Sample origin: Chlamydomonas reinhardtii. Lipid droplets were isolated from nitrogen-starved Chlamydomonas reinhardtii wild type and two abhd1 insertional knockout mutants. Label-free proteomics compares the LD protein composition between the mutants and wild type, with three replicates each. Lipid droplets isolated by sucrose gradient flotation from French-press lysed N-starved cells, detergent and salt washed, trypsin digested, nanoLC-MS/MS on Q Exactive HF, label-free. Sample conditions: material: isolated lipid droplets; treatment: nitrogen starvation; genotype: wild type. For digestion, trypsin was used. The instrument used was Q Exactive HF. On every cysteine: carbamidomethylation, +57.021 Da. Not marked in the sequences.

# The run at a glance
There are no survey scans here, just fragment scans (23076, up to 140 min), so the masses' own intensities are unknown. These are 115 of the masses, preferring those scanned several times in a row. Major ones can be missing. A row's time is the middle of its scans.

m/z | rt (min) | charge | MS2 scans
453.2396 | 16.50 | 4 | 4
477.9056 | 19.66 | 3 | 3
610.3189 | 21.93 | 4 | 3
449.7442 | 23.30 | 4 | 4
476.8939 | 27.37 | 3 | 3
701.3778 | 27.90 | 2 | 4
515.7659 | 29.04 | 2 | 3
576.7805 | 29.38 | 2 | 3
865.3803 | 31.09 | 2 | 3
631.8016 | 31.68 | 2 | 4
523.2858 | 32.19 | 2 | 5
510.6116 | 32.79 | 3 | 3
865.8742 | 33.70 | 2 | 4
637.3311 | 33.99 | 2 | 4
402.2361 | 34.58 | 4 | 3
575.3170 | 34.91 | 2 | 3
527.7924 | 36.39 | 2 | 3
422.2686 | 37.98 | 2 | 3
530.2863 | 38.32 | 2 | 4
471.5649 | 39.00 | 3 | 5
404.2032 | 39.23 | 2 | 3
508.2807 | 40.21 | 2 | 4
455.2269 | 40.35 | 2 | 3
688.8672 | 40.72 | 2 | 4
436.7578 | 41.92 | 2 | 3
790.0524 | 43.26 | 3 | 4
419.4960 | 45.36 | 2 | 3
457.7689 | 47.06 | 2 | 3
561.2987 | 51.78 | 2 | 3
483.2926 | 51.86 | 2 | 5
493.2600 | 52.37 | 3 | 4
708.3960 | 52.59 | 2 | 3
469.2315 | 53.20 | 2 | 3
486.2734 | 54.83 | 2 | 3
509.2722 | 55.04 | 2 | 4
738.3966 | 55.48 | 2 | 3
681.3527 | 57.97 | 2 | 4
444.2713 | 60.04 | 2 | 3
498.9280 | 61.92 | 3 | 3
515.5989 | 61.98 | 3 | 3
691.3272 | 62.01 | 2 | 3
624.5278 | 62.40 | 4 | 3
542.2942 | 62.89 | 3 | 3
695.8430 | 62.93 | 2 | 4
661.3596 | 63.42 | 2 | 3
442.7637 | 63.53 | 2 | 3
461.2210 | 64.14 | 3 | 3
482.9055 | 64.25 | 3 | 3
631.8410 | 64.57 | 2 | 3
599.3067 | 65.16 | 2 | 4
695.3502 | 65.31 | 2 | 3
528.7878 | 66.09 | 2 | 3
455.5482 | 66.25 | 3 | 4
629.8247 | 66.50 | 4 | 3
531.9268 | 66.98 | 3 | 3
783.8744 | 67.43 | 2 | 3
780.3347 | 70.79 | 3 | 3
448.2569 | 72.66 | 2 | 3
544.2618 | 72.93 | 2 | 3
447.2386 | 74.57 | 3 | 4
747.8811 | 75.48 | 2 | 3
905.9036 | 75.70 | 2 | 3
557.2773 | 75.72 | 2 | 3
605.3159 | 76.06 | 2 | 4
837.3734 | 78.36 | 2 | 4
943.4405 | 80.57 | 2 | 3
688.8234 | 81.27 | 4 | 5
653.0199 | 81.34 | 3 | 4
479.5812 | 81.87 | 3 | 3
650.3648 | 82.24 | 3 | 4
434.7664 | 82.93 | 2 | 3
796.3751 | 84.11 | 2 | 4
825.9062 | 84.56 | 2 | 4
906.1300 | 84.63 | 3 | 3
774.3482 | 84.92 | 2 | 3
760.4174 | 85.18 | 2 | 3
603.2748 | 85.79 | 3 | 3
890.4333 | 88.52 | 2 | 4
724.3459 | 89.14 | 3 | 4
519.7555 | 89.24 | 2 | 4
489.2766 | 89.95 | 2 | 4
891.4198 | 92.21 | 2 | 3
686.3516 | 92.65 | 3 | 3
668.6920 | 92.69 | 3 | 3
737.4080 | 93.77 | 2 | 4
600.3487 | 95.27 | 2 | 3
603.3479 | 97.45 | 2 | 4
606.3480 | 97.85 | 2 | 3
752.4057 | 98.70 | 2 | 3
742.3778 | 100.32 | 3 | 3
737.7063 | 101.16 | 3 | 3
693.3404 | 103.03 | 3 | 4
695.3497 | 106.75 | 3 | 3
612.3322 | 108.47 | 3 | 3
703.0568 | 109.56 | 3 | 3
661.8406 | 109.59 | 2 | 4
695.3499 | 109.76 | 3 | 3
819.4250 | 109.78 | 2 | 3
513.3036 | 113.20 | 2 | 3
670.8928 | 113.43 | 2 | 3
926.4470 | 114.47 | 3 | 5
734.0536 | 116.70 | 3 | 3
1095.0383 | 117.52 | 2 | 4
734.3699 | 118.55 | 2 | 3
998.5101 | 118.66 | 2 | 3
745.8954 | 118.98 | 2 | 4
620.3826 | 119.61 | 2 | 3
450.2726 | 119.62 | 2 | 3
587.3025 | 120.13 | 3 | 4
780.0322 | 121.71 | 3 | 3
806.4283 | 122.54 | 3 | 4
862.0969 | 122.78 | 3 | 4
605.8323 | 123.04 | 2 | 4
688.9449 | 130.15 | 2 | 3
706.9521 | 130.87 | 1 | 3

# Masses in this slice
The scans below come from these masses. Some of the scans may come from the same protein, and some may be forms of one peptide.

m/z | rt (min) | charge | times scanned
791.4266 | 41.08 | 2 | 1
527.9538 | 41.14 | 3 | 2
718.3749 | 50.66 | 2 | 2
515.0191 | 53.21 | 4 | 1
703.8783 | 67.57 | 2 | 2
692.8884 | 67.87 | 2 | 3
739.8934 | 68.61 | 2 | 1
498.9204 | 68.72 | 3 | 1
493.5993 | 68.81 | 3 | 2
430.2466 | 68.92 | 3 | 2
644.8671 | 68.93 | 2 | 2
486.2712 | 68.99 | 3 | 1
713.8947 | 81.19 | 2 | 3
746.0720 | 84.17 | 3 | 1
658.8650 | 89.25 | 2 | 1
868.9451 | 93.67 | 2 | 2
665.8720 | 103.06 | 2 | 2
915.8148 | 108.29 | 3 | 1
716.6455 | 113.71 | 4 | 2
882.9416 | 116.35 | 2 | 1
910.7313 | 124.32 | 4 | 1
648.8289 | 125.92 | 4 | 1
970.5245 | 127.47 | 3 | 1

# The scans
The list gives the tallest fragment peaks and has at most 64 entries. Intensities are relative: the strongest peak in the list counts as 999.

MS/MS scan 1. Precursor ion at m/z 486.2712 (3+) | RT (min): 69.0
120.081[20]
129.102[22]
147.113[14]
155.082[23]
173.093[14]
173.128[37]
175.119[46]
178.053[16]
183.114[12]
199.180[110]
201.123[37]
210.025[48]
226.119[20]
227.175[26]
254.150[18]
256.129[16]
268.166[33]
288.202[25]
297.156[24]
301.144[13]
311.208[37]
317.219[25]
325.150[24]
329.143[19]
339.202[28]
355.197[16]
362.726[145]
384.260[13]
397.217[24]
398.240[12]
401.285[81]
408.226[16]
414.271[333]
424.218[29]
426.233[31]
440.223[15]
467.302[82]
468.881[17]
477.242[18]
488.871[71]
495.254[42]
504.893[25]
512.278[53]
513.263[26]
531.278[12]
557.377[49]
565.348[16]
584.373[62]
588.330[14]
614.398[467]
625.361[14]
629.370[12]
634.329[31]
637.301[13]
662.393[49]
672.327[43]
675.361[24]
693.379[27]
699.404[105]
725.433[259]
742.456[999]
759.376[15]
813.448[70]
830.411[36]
Likeliest peptide: VTATASINDVAPGIK, 99%
Protein: Uncharacterized protein (CHLRE_05g241950v5, A8I528)
Labelled peaks:
* 414.271 = y4
* 699.404 = y7
* 813.448 = y8
* 584.373 = y6
* 201.123 = b2
* 173.128 = a2
* 426.233 = b5-H2O
* 513.263 = b6-H2O
* 317.219 = y3
* 129.102 = y1-H2O
* 254.150 = b3-H2O
* 355.197 = b4-H2O
* 147.113 = y1
* 531.278 = b6
* 183.114 = b2-H2O
Further peaks fit a co-eluting peptide: LIQGGVLLR, 2+, precursor 484.82. Ions: y1 175.119, b2 227.175, y2 288.202, y3 401.285, y5 557.377, y6 614.398, y7 742.456

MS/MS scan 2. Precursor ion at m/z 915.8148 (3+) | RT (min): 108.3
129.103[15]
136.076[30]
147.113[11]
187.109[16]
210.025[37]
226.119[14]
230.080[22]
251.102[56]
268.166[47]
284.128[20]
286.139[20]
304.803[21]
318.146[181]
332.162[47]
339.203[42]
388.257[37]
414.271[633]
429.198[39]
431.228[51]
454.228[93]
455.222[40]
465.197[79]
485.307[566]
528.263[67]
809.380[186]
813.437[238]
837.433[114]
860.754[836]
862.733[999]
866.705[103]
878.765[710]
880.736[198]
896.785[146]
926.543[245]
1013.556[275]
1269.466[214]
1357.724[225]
Against scan 1, this peptide measures about 1288.63 Da heavier. The peaks in common include scan 1's y1, y4 and y8.
Likeliest peptide: YSVDVALSPDNKVTATASINDVAPGIK, 90%
Protein: Uncharacterized protein (CHLRE_05g241950v5, A8I528)
Labelled peaks:
* 414.271 = y4
* 485.307 = y5
* 1013.556 = y10
* 813.437 = y8
* 1357.724 = y14
* 465.197 = b4
* 251.102 = b2
* 332.162 = b3-H2O
* 268.166 = int VAP
* 339.203 = int APGI
* 455.222 = int PDNK
* 136.076 = imm Y
* 286.139 = int DVA
* 129.103 = y1-H2O
* 226.119 = int APG
* 147.113 = y1

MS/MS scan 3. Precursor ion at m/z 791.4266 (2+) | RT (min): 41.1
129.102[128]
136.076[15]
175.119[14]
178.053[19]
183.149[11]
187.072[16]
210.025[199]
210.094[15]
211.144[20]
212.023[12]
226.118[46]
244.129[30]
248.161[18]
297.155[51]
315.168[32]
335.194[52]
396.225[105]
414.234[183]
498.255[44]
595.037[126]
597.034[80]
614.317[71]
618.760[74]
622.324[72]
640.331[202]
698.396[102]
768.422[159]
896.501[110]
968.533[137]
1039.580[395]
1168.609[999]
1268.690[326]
Likeliest peptide: ADKVEASLKAAYSTK, 99%
Protein: Uncharacterized protein (CHLRE_05g241950v5, A8I528)
Labelled peaks:
* 1168.609 = y11
* 1039.580 = y10
* 640.331 = y6
* 414.234 = b4
* 768.422 = y7
* 968.533 = y9
* 129.102 = y1-H2O
* 396.225 = b4-H2O
* 698.396 = y13++
* 622.324 = y6-H2O
* 614.317 = b6
* 335.194 = y3
* 297.155 = b3-H2O
* 498.255 = y4
* 315.168 = b3
* 244.129 = int DK
* 248.161 = y2
* 187.072 = b2
* 136.076 = imm Y

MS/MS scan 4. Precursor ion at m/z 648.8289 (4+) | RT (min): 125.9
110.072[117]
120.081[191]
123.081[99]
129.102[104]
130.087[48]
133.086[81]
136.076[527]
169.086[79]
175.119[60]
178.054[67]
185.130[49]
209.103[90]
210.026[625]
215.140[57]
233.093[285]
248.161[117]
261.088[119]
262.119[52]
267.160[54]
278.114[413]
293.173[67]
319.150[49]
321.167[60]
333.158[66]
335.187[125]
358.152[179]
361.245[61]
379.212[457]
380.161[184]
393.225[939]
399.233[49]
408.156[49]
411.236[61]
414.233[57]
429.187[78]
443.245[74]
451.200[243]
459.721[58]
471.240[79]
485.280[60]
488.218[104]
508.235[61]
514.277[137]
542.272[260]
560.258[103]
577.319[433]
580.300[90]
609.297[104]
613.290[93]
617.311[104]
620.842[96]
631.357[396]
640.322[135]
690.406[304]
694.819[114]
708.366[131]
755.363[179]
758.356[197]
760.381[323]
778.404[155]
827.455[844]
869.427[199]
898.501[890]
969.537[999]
Likeliest peptide: YNFALGYHAPDFQVAAHLTDLTK, 90%
Protein: Uncharacterized protein (CHLRE_05g241950v5, A8I528)
Labelled peaks:
* 969.537 = y9
* 393.225 = int AAHL
* 898.501 = y8
* 827.455 = y7
* 136.076 = imm Y
* 577.319 = y5
* 278.114 = b2
* 690.406 = y6
* 120.081 = imm F
* 358.152 = int GYH
* 778.404 = y14++
* 261.088 = b2-NH3
* 110.072 = imm H
* 248.161 = y2
* 488.218 = int PDFQ
* 129.102 = y1-H2O
* 609.297 = b5
* 209.103 = int HA
* 429.187 = int GYHA
* 333.158 = int NFA
* 361.245 = y3
* 485.280 = y9++
* 215.140 = int LT
* 414.233 = y7++
* 262.119 = int NF
* 408.156 = b3-NH3
* 185.130 = int AL
* 130.087 = y1-NH3

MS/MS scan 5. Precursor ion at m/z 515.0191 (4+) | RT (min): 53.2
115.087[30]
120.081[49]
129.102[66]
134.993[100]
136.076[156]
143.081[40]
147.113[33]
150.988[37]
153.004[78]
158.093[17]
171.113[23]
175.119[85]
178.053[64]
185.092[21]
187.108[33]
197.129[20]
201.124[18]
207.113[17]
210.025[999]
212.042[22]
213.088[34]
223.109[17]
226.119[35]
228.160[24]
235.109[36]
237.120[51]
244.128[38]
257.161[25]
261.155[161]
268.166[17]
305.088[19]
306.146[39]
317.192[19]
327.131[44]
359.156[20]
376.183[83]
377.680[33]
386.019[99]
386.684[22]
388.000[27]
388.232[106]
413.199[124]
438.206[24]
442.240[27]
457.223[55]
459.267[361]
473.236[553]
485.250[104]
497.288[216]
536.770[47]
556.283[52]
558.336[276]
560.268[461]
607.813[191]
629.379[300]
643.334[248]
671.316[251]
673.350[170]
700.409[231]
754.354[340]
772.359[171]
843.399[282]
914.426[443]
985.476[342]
Likeliest peptide: AAYSTKKYSVDVALSPDNK, 99%
Protein: Uncharacterized protein (CHLRE_05g241950v5, A8I528)
Labelled peaks:
* 473.236 = y4
* 560.268 = y5
* 607.813 = b11++
* 673.350 = y6
* 261.155 = y2
* 136.076 = imm Y
* 376.183 = y3
* 129.102 = y1-H2O
* 237.120 = y4++
* 327.131 = int PDN
* 143.081 = b2
* 306.146 = b3
* 244.128 = y2-NH3
* 147.113 = y1
* 115.087 = a2
* 359.156 = y3-NH3

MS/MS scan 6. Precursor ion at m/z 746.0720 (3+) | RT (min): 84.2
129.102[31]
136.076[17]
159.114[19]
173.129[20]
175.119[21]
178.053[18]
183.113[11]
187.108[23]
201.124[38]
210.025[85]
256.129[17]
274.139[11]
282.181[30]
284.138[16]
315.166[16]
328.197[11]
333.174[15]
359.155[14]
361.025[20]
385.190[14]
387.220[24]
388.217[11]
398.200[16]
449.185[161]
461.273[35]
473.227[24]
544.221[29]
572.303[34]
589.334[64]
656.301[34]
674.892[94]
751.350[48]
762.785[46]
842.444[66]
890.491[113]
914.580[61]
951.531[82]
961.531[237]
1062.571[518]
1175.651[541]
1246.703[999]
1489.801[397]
Likeliest peptide: LSVSSTTASGVALTATTVQKADK, 99%
Protein: Uncharacterized protein (CHLRE_05g241950v5, A8I528)
Labelled peaks:
* 1246.703 = y12
* 1175.651 = y11
* 1062.571 = y10
* 1489.801 = y15
* 961.531 = y9
* 890.491 = y8
* 589.334 = y5
* 201.124 = b2
* 461.273 = y4
* 572.303 = y5-NH3
* 129.102 = y1-H2O
* 282.181 = b3-H2O
* 387.220 = b4
* 187.108 = int SV
* 173.129 = a2
* 159.114 = int SV-CO
* 256.129 = int SVS-H2O
* 315.166 = y3-H2O
* 333.174 = y3
* 183.113 = b2-H2O
* 274.139 = int SVS
* 328.197 = int QKA

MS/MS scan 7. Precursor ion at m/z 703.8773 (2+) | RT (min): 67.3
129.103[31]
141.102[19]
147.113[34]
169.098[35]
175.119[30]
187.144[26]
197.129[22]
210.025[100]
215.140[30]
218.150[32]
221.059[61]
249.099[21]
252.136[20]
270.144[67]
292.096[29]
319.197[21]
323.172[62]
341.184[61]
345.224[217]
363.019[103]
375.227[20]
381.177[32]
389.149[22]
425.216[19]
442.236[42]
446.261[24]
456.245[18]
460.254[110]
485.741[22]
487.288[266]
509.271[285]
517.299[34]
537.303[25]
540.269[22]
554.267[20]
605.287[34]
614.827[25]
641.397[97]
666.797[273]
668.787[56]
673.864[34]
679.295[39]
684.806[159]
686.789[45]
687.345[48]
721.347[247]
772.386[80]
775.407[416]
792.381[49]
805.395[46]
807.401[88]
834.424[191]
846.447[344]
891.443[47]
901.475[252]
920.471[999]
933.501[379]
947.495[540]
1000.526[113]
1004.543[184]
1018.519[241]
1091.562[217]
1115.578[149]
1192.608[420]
Likeliest peptide: LTTSAVLPDPATAK plus a sodium ion in place of a proton (+21.982 Da), site not determined, 90%
Protein: Uncharacterized protein (CHLRE_05g241950v5, A8I528)
Labelled peaks:
* 920.471 = b9
* 1192.608 = y12
* 933.501 = y9
* 487.288 = y5
* 721.347 = y7
* 1091.562 = y11
* 834.424 = y8
* 1004.543 = y10
* 270.144 = int PAT
* 341.184 = int PATA
* 147.113 = y1
* 218.150 = y2
* 129.103 = y1-H2O
* 215.140 = b2
* 187.144 = a2
* 197.129 = b2-H2O
* 319.197 = y3
* 252.136 = int PAT-H2O
* 456.245 = b5-H2O

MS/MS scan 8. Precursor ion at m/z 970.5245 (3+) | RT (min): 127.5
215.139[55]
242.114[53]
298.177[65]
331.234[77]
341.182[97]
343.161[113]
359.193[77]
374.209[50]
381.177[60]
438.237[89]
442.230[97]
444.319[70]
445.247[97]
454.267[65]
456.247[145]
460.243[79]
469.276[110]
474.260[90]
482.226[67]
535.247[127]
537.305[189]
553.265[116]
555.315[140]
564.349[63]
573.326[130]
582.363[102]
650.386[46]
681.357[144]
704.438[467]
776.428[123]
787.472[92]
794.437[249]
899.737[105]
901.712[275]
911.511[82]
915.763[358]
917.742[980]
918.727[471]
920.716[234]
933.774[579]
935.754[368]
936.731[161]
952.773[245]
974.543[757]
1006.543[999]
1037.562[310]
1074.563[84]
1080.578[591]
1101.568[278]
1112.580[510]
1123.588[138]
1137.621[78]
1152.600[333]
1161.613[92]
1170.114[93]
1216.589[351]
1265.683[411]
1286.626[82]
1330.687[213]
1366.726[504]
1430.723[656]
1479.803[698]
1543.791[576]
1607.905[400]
Likeliest peptide: LTTSAVLPDPATAKLTLDYSM[Oxidation]PYLALK, 90%
Protein: Uncharacterized protein (CHLRE_05g241950v5, A8I528)
Labelled peaks:
* 1006.543 = y18++
* 974.543 = y18-CH4SO++
* 1479.803 = y13-CH4SO
* 1430.723 = y12
* 1080.578 = y20-CH4SO++
* 1112.580 = y20++
* 1366.726 = y12-CH4SO
* 704.438 = y6
* 1265.683 = y11-CH4SO
* 1607.905 = y14-CH4SO
* 1216.589 = y10
* 1152.600 = y10-CH4SO
* 1037.562 = y9-CH4SO
* 1101.568 = y9
* 456.247 = b5-H2O
* 555.315 = b6-H2O
* 573.326 = b6
* 553.265 = int PDPATA
* 469.276 = int PATAK
* 582.363 = int PATAKL
* 445.247 = int PYLA
* 341.182 = int PATA
* 787.472 = y7-CH4SO
* 474.260 = b5
* 331.234 = y3
* 359.193 = int TSAV
* 444.319 = y4
* 482.226 = int PDPAT
* 298.177 = b3-H2O
* 381.177 = int PDPA
* 215.139 = b2
* 374.209 = int PYL

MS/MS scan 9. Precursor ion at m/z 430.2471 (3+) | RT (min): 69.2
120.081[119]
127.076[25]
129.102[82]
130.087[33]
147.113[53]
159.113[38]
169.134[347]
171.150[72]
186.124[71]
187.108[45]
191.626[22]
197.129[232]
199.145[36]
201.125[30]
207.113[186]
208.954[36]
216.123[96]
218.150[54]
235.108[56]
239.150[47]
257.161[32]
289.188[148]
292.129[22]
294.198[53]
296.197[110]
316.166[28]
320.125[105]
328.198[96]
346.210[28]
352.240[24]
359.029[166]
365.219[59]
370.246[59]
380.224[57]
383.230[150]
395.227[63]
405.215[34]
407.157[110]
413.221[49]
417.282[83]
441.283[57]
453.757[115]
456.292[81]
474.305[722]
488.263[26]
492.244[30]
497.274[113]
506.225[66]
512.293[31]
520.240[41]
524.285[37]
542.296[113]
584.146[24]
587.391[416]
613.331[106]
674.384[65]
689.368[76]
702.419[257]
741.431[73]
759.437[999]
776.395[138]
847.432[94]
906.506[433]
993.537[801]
Likeliest peptide: PVVSFGDIGKAAK, 99%
Protein: Uncharacterized protein (CHLRE_05g241950v5, A8I528)
Labelled peaks:
* 759.437 = y8
* 993.537 = y10
* 474.305 = y5
* 906.506 = y9
* 587.391 = y6
* 169.134 = a2
* 702.419 = y7
* 197.129 = b2
* 207.113 = int SF-CO
* 383.230 = b4
* 289.188 = y3
* 120.081 = imm F
* 453.757 = y9++
* 497.274 = y10++
* 296.197 = b3
* 407.157 = int SFGD
* 320.125 = int FGD
* 328.198 = int GKAA
* 417.282 = y4
* 129.102 = y1-H2O
* 741.431 = y8-H2O
* 171.150 = int VV-CO
* 186.124 = int GK
* 370.246 = int IGKA
* 365.219 = b4-H2O
* 380.224 = y8++
* 235.108 = int SF
* 218.150 = y2
* 147.113 = y1
* 294.198 = y6++
* 187.108 = int VS
* 159.113 = int VS-CO
* 199.145 = int VV
* 130.087 = y1-NH3
* 257.161 = int GKA
* 201.125 = y2-NH3
* 488.263 = y10-H2O++
* 292.129 = int SFG

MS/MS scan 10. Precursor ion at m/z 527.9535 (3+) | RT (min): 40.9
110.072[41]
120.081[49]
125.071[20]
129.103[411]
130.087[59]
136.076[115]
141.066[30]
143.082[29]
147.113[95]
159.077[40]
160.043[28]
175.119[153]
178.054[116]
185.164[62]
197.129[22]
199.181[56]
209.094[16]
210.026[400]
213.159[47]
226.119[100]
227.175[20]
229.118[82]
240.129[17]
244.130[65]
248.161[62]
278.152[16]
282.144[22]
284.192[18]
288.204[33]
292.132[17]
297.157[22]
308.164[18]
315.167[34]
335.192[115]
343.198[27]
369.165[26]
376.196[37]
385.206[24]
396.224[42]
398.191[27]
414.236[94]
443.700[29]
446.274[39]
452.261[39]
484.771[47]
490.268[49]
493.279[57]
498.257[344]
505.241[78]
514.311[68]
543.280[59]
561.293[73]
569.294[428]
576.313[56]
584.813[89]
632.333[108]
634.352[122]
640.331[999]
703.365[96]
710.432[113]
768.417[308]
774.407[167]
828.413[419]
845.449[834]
The same neutral mass as scan 3, in a different charge state and at about the same time. The peaks in common include that scan's b3, b4, y2, y3, y4 and y6.
Likeliest peptide: ADKVEASLKAAYSTK, 99%
Protein: Uncharacterized protein (CHLRE_05g241950v5, A8I528)
Labelled peaks:
* 640.331 = y6
* 569.294 = y5
* 129.103 = y1-H2O
* 498.257 = y4
* 634.352 = y12++
* 335.192 = y3
* 136.076 = imm Y
* 147.113 = y1
* 414.236 = b4
* 584.813 = y11++
* 229.118 = int VE
* 244.130 = int DK
* 248.161 = y2
* 130.087 = y1-NH3
* 543.280 = b5
* 484.771 = y9++
* 396.224 = b4-H2O
* 159.077 = a2
* 315.167 = b3
* 143.082 = int AA
* 343.198 = int DKV
* 297.157 = b3-H2O

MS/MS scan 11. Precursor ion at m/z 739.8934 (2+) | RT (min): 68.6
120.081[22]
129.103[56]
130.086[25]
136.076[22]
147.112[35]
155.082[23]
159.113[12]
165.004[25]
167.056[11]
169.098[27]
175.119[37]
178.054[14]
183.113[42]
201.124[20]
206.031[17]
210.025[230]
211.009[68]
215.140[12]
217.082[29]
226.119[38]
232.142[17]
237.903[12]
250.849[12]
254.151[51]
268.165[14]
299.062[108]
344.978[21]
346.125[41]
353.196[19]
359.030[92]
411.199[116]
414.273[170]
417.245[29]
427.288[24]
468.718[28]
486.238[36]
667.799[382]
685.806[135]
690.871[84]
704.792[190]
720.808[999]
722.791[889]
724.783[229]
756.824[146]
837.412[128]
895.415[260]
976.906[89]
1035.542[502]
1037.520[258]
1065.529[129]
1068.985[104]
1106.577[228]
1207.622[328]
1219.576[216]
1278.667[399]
Relative to scan 1, this peptide measures about 21.98 Da heavier. Recurring here: scan 1's b2, y1 and y4.
Likeliest peptide: VTATASINDVAPGIK plus a sodium ion in place of a proton (+21.982 Da), site not determined, 90%
Protein: Uncharacterized protein (CHLRE_05g241950v5, A8I528)
Labelled peaks:
* 1035.542 = y10
* 1278.667 = y13
* 1207.622 = y12
* 895.415 = b9
* 1037.520 = a11
* 1106.577 = y11
* 1219.576 = b13
* 414.273 = y4
* 1065.529 = b11
* 129.103 = y1-H2O
* 254.151 = b3-H2O
* 183.113 = b2-H2O
* 226.119 = int APG
* 147.112 = y1
* 130.086 = y1-NH3
* 201.124 = b2
* 268.165 = int VAP

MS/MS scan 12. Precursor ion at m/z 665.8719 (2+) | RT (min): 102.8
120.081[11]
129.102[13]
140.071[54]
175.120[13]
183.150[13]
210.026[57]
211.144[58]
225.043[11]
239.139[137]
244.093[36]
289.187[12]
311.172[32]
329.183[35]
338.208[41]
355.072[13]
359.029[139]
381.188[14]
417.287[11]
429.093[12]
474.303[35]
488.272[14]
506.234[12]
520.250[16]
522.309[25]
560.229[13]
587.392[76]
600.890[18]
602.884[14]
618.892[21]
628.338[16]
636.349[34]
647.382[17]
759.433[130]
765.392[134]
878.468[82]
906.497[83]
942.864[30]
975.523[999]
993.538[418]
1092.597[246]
Relative to scan 9, this peptide measures about 42.01 Da heavier. Recurring here: that scan's y3, y4, y5, y6, y8, y9 and y10. Moved by the same mass: that scan's b2 to 239.139, b3 to 338.208.
Likeliest peptide: [Acetyl]-PVVSFGDIGKAAK, 99%
Protein: Uncharacterized protein (CHLRE_05g241950v5, A8I528)
Labelled peaks:
* 975.523 = y10-H2O
* 993.538 = y10
* 1092.597 = y11
* 239.139 = b2
* 759.433 = y8
* 906.497 = y9
* 587.392 = y6
* 211.144 = a2
* 140.071 = b1
* 338.208 = b3
* 474.303 = y5
* 488.272 = y10-H2O++
* 129.102 = y1-H2O
* 289.187 = y3
* 120.081 = imm F
* 417.287 = y4
Further peaks fit a co-eluting peptide: ADGIPIENYIAR, 2+, precursor 666.35. Ions: y1 175.120, b3 244.093, y5 636.349, y6 765.392, y7 878.468

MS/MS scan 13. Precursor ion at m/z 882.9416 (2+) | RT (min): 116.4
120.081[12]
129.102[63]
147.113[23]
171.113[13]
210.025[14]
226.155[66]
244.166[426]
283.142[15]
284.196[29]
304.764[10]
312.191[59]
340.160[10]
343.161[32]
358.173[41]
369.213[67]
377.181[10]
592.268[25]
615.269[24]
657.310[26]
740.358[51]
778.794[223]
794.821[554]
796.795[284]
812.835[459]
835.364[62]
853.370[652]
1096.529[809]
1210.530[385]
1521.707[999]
Likeliest peptide: [Formyl]-GLLGGDKPTGTFSFDPK, 25% or something else, 75%
Protein: Uncharacterized protein (CHLRE_05g241950v5, A8I528), if the peptide is right
Labelled peaks:
* 1521.707 = b15
* 1096.529 = y10
* 244.166 = y2
* 369.213 = b4
* 226.155 = y2-H2O
* 129.102 = y1-H2O
* 312.191 = b3
* 740.358 = y6
* 358.173 = int GGDK
* 343.161 = int LGGD
* 284.196 = a3
* 147.113 = y1
* 171.113 = a2
* 120.081 = imm F

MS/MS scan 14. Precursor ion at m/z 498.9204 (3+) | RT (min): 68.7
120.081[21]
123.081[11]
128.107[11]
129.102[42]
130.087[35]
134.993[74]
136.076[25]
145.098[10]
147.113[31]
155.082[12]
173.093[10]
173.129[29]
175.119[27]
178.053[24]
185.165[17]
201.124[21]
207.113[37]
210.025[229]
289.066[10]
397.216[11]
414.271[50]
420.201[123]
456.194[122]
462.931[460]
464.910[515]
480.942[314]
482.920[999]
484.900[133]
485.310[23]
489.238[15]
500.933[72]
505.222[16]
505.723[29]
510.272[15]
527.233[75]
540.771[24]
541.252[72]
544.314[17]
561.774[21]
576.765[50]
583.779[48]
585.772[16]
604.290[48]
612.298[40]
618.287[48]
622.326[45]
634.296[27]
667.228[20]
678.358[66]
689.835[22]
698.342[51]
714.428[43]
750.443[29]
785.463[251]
Likeliest peptide: VTATASINDVAPGIK + a calcium ion in place of two protons (+37.947 Da) (site open), 40% or something else, 60%
Protein: Uncharacterized protein (CHLRE_05g241950v5, A8I528), if the peptide is right
Labelled peaks:
* 698.342 = y14++
* 414.271 = y4
* 129.102 = y1-H2O
* 612.298 = y12++
* 130.087 = y1-NH3
* 147.113 = y1
* 173.129 = a2
* 485.310 = y5
* 689.835 = y14-NH3++
* 201.124 = b2
* 561.774 = y11++

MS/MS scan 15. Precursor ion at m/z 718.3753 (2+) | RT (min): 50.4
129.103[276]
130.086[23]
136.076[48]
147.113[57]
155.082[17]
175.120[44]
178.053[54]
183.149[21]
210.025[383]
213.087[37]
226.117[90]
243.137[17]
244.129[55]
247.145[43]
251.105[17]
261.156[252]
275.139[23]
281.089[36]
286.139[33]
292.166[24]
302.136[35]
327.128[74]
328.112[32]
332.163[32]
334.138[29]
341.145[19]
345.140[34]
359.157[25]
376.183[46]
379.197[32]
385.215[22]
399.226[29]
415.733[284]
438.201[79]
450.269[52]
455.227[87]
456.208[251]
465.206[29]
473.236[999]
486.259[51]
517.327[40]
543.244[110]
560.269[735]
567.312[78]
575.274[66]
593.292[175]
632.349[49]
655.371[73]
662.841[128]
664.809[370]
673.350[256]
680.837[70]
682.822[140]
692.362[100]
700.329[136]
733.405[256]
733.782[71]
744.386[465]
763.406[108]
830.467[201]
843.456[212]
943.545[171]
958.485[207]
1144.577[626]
Compared with scan 5, this peptide measures about 621.31 Da lighter. Shared peaks include scan 5's y1, y2, y3, y4, y5 and y6.
Likeliest peptide: KYSVDVALSPDNK, 99%
Protein: Uncharacterized protein (CHLRE_05g241950v5, A8I528)
Labelled peaks:
* 473.236 = y4
* 560.269 = y5
* 1144.577 = y11
* 744.386 = y7
* 129.103 = y1-H2O
* 673.350 = y6
* 261.156 = y2
* 456.208 = y4-NH3
* 843.456 = y8
* 958.485 = y9
* 593.292 = b5
* 543.244 = y5-NH3
* 763.406 = b7
* 692.362 = b6
* 455.227 = y4-H2O
* 327.128 = int PDN
* 575.274 = b5-H2O
* 147.113 = y1
* 244.129 = y2-NH3
* 136.076 = imm Y
* 376.183 = y3
* 213.087 = int PD
* 302.136 = int SVD
* 286.139 = int DVA
* 379.197 = b3
* 399.226 = int DVAL
* 359.157 = y3-NH3
* 292.166 = b2
* 275.139 = b2-NH3
* 130.086 = y1-NH3
* 251.105 = int YS

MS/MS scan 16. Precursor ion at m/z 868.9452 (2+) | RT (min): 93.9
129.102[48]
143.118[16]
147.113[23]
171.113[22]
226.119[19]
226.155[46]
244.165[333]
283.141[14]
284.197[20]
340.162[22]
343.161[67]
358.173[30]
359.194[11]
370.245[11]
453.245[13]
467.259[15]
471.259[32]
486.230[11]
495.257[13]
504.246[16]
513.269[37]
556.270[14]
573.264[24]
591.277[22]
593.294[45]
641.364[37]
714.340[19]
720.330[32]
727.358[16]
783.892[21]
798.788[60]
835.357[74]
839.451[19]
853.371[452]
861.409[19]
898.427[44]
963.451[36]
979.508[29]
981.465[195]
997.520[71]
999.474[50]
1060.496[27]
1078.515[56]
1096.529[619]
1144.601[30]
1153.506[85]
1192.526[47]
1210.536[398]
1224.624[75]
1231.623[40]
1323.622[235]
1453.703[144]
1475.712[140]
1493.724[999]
Likeliest peptide: GLLGGDKPTGTFSFDPK, 99%
Protein: Uncharacterized protein (CHLRE_05g241950v5, A8I528)
Labelled peaks:
* 1493.724 = b15
* 1096.529 = y10
* 244.165 = y2
* 981.465 = y9-H2O
* 1453.703 = y14
* 1475.712 = b15-H2O
* 1224.624 = y11
* 997.520 = b11
* 343.161 = int LGGD
* 1078.515 = y10-H2O
* 999.474 = y9
* 129.102 = y1-H2O
* 226.155 = y2-H2O
* 593.294 = y5
* 898.427 = y8
* 1231.623 = b13
* 641.364 = b7
* 513.269 = b6
* 1144.601 = b12
* 358.173 = int GGDK
* 979.508 = b11-H2O
* 147.113 = y1
* 171.113 = b2
* 591.277 = int PTGTFS
* 783.892 = y15++
* 284.197 = b3
* 839.451 = b9
* 504.246 = int PTGTF
* 727.358 = y14++
* 143.118 = a2
* 495.257 = b6-H2O
* 359.194 = y3

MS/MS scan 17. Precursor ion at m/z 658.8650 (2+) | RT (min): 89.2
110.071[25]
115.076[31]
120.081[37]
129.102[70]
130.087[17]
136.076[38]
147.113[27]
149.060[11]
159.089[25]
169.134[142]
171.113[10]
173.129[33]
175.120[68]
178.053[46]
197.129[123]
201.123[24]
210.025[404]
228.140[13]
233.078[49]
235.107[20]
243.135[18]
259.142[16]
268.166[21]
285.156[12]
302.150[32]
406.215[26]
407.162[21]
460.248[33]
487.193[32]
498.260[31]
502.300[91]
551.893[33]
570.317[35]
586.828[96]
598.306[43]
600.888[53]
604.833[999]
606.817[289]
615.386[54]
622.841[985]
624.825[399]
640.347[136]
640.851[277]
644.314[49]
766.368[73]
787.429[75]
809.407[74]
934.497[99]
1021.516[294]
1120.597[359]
Compared with scan 9, this peptide measures about 28.00 Da heavier. Recurring here: scan 9's b2 and y1. Shifted by that mass: scan 9's y5 to 502.300, y6 to 615.386, y8 to 787.429, y9 to 934.497, y10 to 1021.516.
Likeliest peptide: PVVSFGDIGK[Formyl]AAK, 90%
Protein: Uncharacterized protein (CHLRE_05g241950v5, A8I528)
Labelled peaks:
* 1120.597 = y11
* 1021.516 = y10
* 169.134 = a2
* 197.129 = b2
* 934.497 = y9
* 502.300 = y5
* 787.429 = y8
* 129.102 = y1-H2O
* 615.386 = y6
* 120.081 = imm F
* 147.113 = y1
* 201.123 = y2-NH3
* 130.087 = y1-NH3
* 285.156 = int GK[Formyl]A

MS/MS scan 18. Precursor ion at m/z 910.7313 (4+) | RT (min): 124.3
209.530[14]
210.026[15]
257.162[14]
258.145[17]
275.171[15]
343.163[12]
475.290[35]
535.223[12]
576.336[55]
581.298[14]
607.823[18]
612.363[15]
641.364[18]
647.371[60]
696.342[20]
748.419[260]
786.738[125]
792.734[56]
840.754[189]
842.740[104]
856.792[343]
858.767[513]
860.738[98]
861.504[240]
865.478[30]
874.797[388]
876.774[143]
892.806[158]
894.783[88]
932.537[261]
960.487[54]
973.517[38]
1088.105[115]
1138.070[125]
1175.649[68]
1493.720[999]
Likeliest peptide: GLLGGDKPTGTFSFDPKLSVSSTTASGVALTATTVQK, 90%
Protein: Uncharacterized protein (CHLRE_05g241950v5, A8I528)
Labelled peaks:
* 1493.720 = b15
* 932.537 = y9
* 748.419 = y7
* 861.504 = y8
* 1138.070 = b23-H2O++
* 1175.649 = y12
* 647.371 = y6
* 576.336 = y5
* 475.290 = y4
* 641.364 = b7
* 258.145 = y2-NH3
* 275.171 = y2
* 257.162 = y2-H2O
* 343.163 = int LGGD

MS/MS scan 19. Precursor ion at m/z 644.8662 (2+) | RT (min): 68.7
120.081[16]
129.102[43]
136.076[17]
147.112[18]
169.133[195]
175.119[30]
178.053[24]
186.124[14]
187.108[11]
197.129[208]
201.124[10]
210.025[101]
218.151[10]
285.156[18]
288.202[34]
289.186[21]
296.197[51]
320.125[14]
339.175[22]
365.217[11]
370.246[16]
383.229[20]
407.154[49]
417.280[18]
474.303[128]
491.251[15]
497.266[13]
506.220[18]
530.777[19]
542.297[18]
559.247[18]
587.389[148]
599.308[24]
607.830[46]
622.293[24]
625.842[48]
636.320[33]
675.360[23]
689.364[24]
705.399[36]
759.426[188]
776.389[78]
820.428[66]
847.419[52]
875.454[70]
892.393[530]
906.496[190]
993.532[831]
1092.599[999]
The same neutral mass as scan 9, in a different charge state. Shared peaks include scan 9's y3, y4, y5, y6, y8, y9, y10 and y10++.
Likeliest peptide: PVVSFGDIGKAAK, 99%
Protein: Uncharacterized protein (CHLRE_05g241950v5, A8I528)
Labelled peaks:
* 1092.599 = y11
* 993.532 = y10
* 197.129 = b2
* 169.133 = a2
* 906.496 = y9
* 759.426 = y8
* 587.389 = y6
* 474.303 = y5
* 296.197 = b3
* 407.154 = int SFGD
* 129.102 = y1-H2O
* 289.186 = y3
* 383.229 = b4
* 147.112 = y1
* 417.280 = y4
* 120.081 = imm F
* 370.246 = int IGKA
* 320.125 = int FGD
* 186.124 = int GK
* 497.266 = y10++
* 187.108 = int VS
* 365.217 = b4-H2O
* 201.124 = y2-NH3
* 218.151 = y2

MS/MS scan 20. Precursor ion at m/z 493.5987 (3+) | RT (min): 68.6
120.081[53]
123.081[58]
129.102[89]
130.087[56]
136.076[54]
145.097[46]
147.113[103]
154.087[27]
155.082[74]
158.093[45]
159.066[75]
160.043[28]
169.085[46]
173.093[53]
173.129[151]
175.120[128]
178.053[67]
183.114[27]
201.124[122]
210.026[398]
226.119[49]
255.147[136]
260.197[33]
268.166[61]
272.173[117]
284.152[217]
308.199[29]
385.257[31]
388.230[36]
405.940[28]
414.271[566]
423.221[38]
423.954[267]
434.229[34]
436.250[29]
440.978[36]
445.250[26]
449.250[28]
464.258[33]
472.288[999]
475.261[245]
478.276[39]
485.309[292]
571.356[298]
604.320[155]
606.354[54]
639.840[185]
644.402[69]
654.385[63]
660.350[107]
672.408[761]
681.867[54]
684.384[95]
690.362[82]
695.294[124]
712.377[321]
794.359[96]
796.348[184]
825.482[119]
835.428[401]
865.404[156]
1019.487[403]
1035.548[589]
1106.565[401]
Same neutral mass as scan 11, at another charge and at about the same time. The peaks in common include that scan's b2, y1, y4 and y10.
Likeliest peptide: VTATASINDVAPGIK with a sodium ion in place of a proton (+21.982 Da); the site is not settled, 90%
Protein: Uncharacterized protein (CHLRE_05g241950v5, A8I528)
Labelled peaks:
* 1035.548 = y10
* 414.271 = y4
* 835.428 = y8
* 485.309 = y5
* 639.840 = y13++
* 604.320 = y12++
* 173.129 = a2
* 201.124 = b2
* 147.113 = y1
* 129.102 = y1-H2O
* 690.362 = y14++
* 268.166 = int VAP
* 130.087 = y1-NH3
* 226.119 = int APG
* 260.197 = y2
* 183.114 = b2-H2O

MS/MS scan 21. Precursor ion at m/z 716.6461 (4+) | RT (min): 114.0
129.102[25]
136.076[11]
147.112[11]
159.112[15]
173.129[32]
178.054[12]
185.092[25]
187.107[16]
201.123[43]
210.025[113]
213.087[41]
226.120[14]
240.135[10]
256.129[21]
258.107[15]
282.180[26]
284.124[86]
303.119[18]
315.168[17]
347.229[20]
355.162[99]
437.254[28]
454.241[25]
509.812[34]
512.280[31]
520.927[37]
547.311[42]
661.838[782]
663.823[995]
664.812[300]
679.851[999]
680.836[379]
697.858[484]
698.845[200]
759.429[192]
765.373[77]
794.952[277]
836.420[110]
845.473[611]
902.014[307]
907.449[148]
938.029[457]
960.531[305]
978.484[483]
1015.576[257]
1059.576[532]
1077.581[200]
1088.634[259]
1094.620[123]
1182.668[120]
Relative to scan 6, the neutral mass is about 627.36 Da heavier. Recurring here: scan 6's b2. Shifted by that mass: that scan's y3 to 960.531 (y9 here), y4 to 1088.634 (y10 here).
Likeliest peptide: LSVSSTTASGVALTATTVQKADKVEASLK, 90%
Protein: Uncharacterized protein (CHLRE_05g241950v5, A8I528)
Labelled peaks:
* 845.473 = y16++
* 902.014 = y17++
* 960.531 = y9
* 794.952 = y15++
* 1088.634 = y10
* 1015.576 = y20++
* 759.429 = y14++
* 1094.620 = y22++
* 201.123 = b2
* 547.311 = y5
* 173.129 = a2
* 282.180 = b3-H2O
* 129.102 = y1-H2O
* 347.229 = y3
* 315.168 = int KAD
* 147.112 = y1

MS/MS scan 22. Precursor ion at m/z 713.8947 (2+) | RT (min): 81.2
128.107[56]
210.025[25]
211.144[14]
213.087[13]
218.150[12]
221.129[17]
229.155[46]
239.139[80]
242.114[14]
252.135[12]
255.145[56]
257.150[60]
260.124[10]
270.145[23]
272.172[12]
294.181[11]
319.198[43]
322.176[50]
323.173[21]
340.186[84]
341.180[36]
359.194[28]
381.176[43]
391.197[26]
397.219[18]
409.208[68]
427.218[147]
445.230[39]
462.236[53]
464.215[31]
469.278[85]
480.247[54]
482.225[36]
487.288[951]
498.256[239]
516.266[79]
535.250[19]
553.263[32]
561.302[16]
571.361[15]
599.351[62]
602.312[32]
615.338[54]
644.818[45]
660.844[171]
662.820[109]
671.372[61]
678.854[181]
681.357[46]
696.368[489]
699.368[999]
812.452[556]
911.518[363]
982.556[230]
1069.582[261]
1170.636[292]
Compared with scan 7, the neutral mass is about 20.03 Da heavier. The peaks in common include scan 7's y2, y3 and y5.
Likeliest peptide: [Acetyl]-LTTSAVLPDPATAK, 85% or something else, 15%
Protein: Uncharacterized protein (CHLRE_05g241950v5, A8I528)
Labelled peaks:
* 699.368 = y7
* 487.288 = y5
* 812.452 = y8
* 911.518 = y9
* 1170.636 = y12
* 1069.582 = y11
* 498.256 = b5-H2O
* 982.556 = y10
* 427.218 = b4-H2O
* 469.278 = y5-H2O
* 340.186 = b3-H2O
* 239.139 = b2-H2O
* 516.266 = b5
* 257.150 = b2
* 128.107 = a1
* 615.338 = b6
* 681.357 = y7-H2O
* 229.155 = a2
* 381.176 = int PDPA
* 319.198 = y3
* 445.230 = b4
* 482.225 = int PDPAT
* 341.180 = y7-H2O++
* 602.312 = y6
* 553.263 = int PDPATA
* 359.194 = int TSAV
* 270.145 = int PAT
* 211.144 = int LP
* 242.114 = int TSA-H2O
* 213.087 = int PD
* 252.135 = int PAT-H2O
* 218.150 = y2
* 260.124 = int TSA

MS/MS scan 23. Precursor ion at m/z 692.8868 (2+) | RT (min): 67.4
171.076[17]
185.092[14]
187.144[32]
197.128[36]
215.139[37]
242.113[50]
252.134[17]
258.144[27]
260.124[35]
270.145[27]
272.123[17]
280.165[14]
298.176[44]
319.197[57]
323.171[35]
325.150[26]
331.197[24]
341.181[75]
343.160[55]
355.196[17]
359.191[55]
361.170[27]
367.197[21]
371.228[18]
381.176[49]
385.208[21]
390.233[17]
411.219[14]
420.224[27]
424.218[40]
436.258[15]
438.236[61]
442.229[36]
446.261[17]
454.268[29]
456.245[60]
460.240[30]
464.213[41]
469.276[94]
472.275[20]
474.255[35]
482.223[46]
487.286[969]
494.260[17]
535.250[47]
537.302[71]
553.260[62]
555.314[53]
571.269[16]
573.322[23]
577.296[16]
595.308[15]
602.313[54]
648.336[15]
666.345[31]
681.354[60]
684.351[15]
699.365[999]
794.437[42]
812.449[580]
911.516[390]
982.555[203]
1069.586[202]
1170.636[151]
Against scan 7, this peptide measures about 21.98 Da lighter. The peaks in common include that scan's b2, y3 and y5. Shifted by that mass: that scan's y7 to 699.365, y8 to 812.449, y9 to 911.516, y10 to 982.555, y11 to 1069.586.
Likeliest peptide: LTTSAVLPDPATAK, 99%
Protein: Uncharacterized protein (CHLRE_05g241950v5, A8I528)
Labelled peaks:
* 699.365 = y7
* 487.286 = y5
* 812.449 = y8
* 911.516 = y9
* 982.555 = y10
* 1069.586 = y11
* 1170.636 = y12
* 469.276 = y5-H2O
* 341.181 = y7-H2O++
* 553.260 = int PDPATA
* 681.354 = y7-H2O
* 456.245 = b5-H2O
* 319.197 = y3
* 359.191 = int TSAV
* 602.313 = y6
* 555.314 = b6-H2O
* 242.113 = int TSA-H2O
* 381.176 = int PDPA
* 482.223 = int PDPAT
* 298.176 = b3-H2O
* 794.437 = y8-H2O
* 215.139 = b2
* 197.128 = b2-H2O
* 260.124 = int TSA
* 474.255 = b5
* 187.144 = a2
* 270.145 = int PAT
* 361.170 = int TTSA
* 258.144 = int SAV
* 573.322 = b6
* 385.208 = b4-H2O
* 371.228 = int SAVL
* 252.134 = int PAT-H2O
* 390.233 = y4
* 446.261 = a5

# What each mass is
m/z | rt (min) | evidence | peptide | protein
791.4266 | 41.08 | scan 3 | ADKVEASLKAAYSTK | Uncharacterized protein (A8I528)
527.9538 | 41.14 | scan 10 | ADKVEASLKAAYSTK | Uncharacterized protein (A8I528)
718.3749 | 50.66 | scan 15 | KYSVDVALSPDNK | Uncharacterized protein (A8I528)
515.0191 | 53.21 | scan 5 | AAYSTKKYSVDVALSPDNK | Uncharacterized protein (A8I528)
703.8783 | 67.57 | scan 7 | LTTSAVLPDPATAK + a sodium ion in place of a proton (+21.982 Da) (site open) | Uncharacterized protein (A8I528)
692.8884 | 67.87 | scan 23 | LTTSAVLPDPATAK | Uncharacterized protein (A8I528)
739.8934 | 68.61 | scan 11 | VTATASINDVAPGIK with a sodium ion in place of a proton (+21.982 Da) (unlocalised) | Uncharacterized protein (A8I528)
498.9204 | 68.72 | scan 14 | VTATASINDVAPGIK, carrying a calcium ion in place of two protons (+37.947 Da) at an undetermined site (only a guess) | Uncharacterized protein (A8I528), if the peptide is right
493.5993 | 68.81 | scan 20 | VTATASINDVAPGIK and a sodium ion in place of a proton (+21.982 Da), position not fixed by the fragments | Uncharacterized protein (A8I528)
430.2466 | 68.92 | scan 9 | PVVSFGDIGKAAK | Uncharacterized protein (A8I528)
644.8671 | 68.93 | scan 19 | PVVSFGDIGKAAK | Uncharacterized protein (A8I528)
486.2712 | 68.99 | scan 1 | VTATASINDVAPGIK | Uncharacterized protein (A8I528)
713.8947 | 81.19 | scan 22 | [Acetyl]-LTTSAVLPDPATAK | Uncharacterized protein (A8I528)
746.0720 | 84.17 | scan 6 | LSVSSTTASGVALTATTVQKADK | Uncharacterized protein (A8I528)
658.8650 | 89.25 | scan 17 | PVVSFGDIGK[Formyl]AAK | Uncharacterized protein (A8I528)
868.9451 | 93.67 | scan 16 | GLLGGDKPTGTFSFDPK | Uncharacterized protein (A8I528)
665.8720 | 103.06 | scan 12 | [Acetyl]-PVVSFGDIGKAAK | Uncharacterized protein (A8I528)
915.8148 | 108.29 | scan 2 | YSVDVALSPDNKVTATASINDVAPGIK | Uncharacterized protein (A8I528)
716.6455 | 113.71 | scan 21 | LSVSSTTASGVALTATTVQKADKVEASLK | Uncharacterized protein (A8I528)
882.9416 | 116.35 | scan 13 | [Formyl]-GLLGGDKPTGTFSFDPK (only a guess) | Uncharacterized protein (A8I528), if the peptide is right
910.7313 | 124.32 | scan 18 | GLLGGDKPTGTFSFDPKLSVSSTTASGVALTATTVQK | Uncharacterized protein (A8I528)
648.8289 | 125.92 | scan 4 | YNFALGYHAPDFQVAAHLTDLTK | Uncharacterized protein (A8I528)
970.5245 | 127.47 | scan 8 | LTTSAVLPDPATAKLTLDYSM[Oxidation]PYLALK | Uncharacterized protein (A8I528)

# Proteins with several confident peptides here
- Scans 1, 2, 3, 4, 5, 6, 7, 8, 9, 10, 11, 12, 15, 16, 17, 18, 19, 20, 21, 22 and 23: 13 peptides of Uncharacterized protein (CHLRE_05g241950v5, A8I528). These scans cover residues 2-121 and 161-183 of its 276 residues. Scans 13 and 14 may belong here too.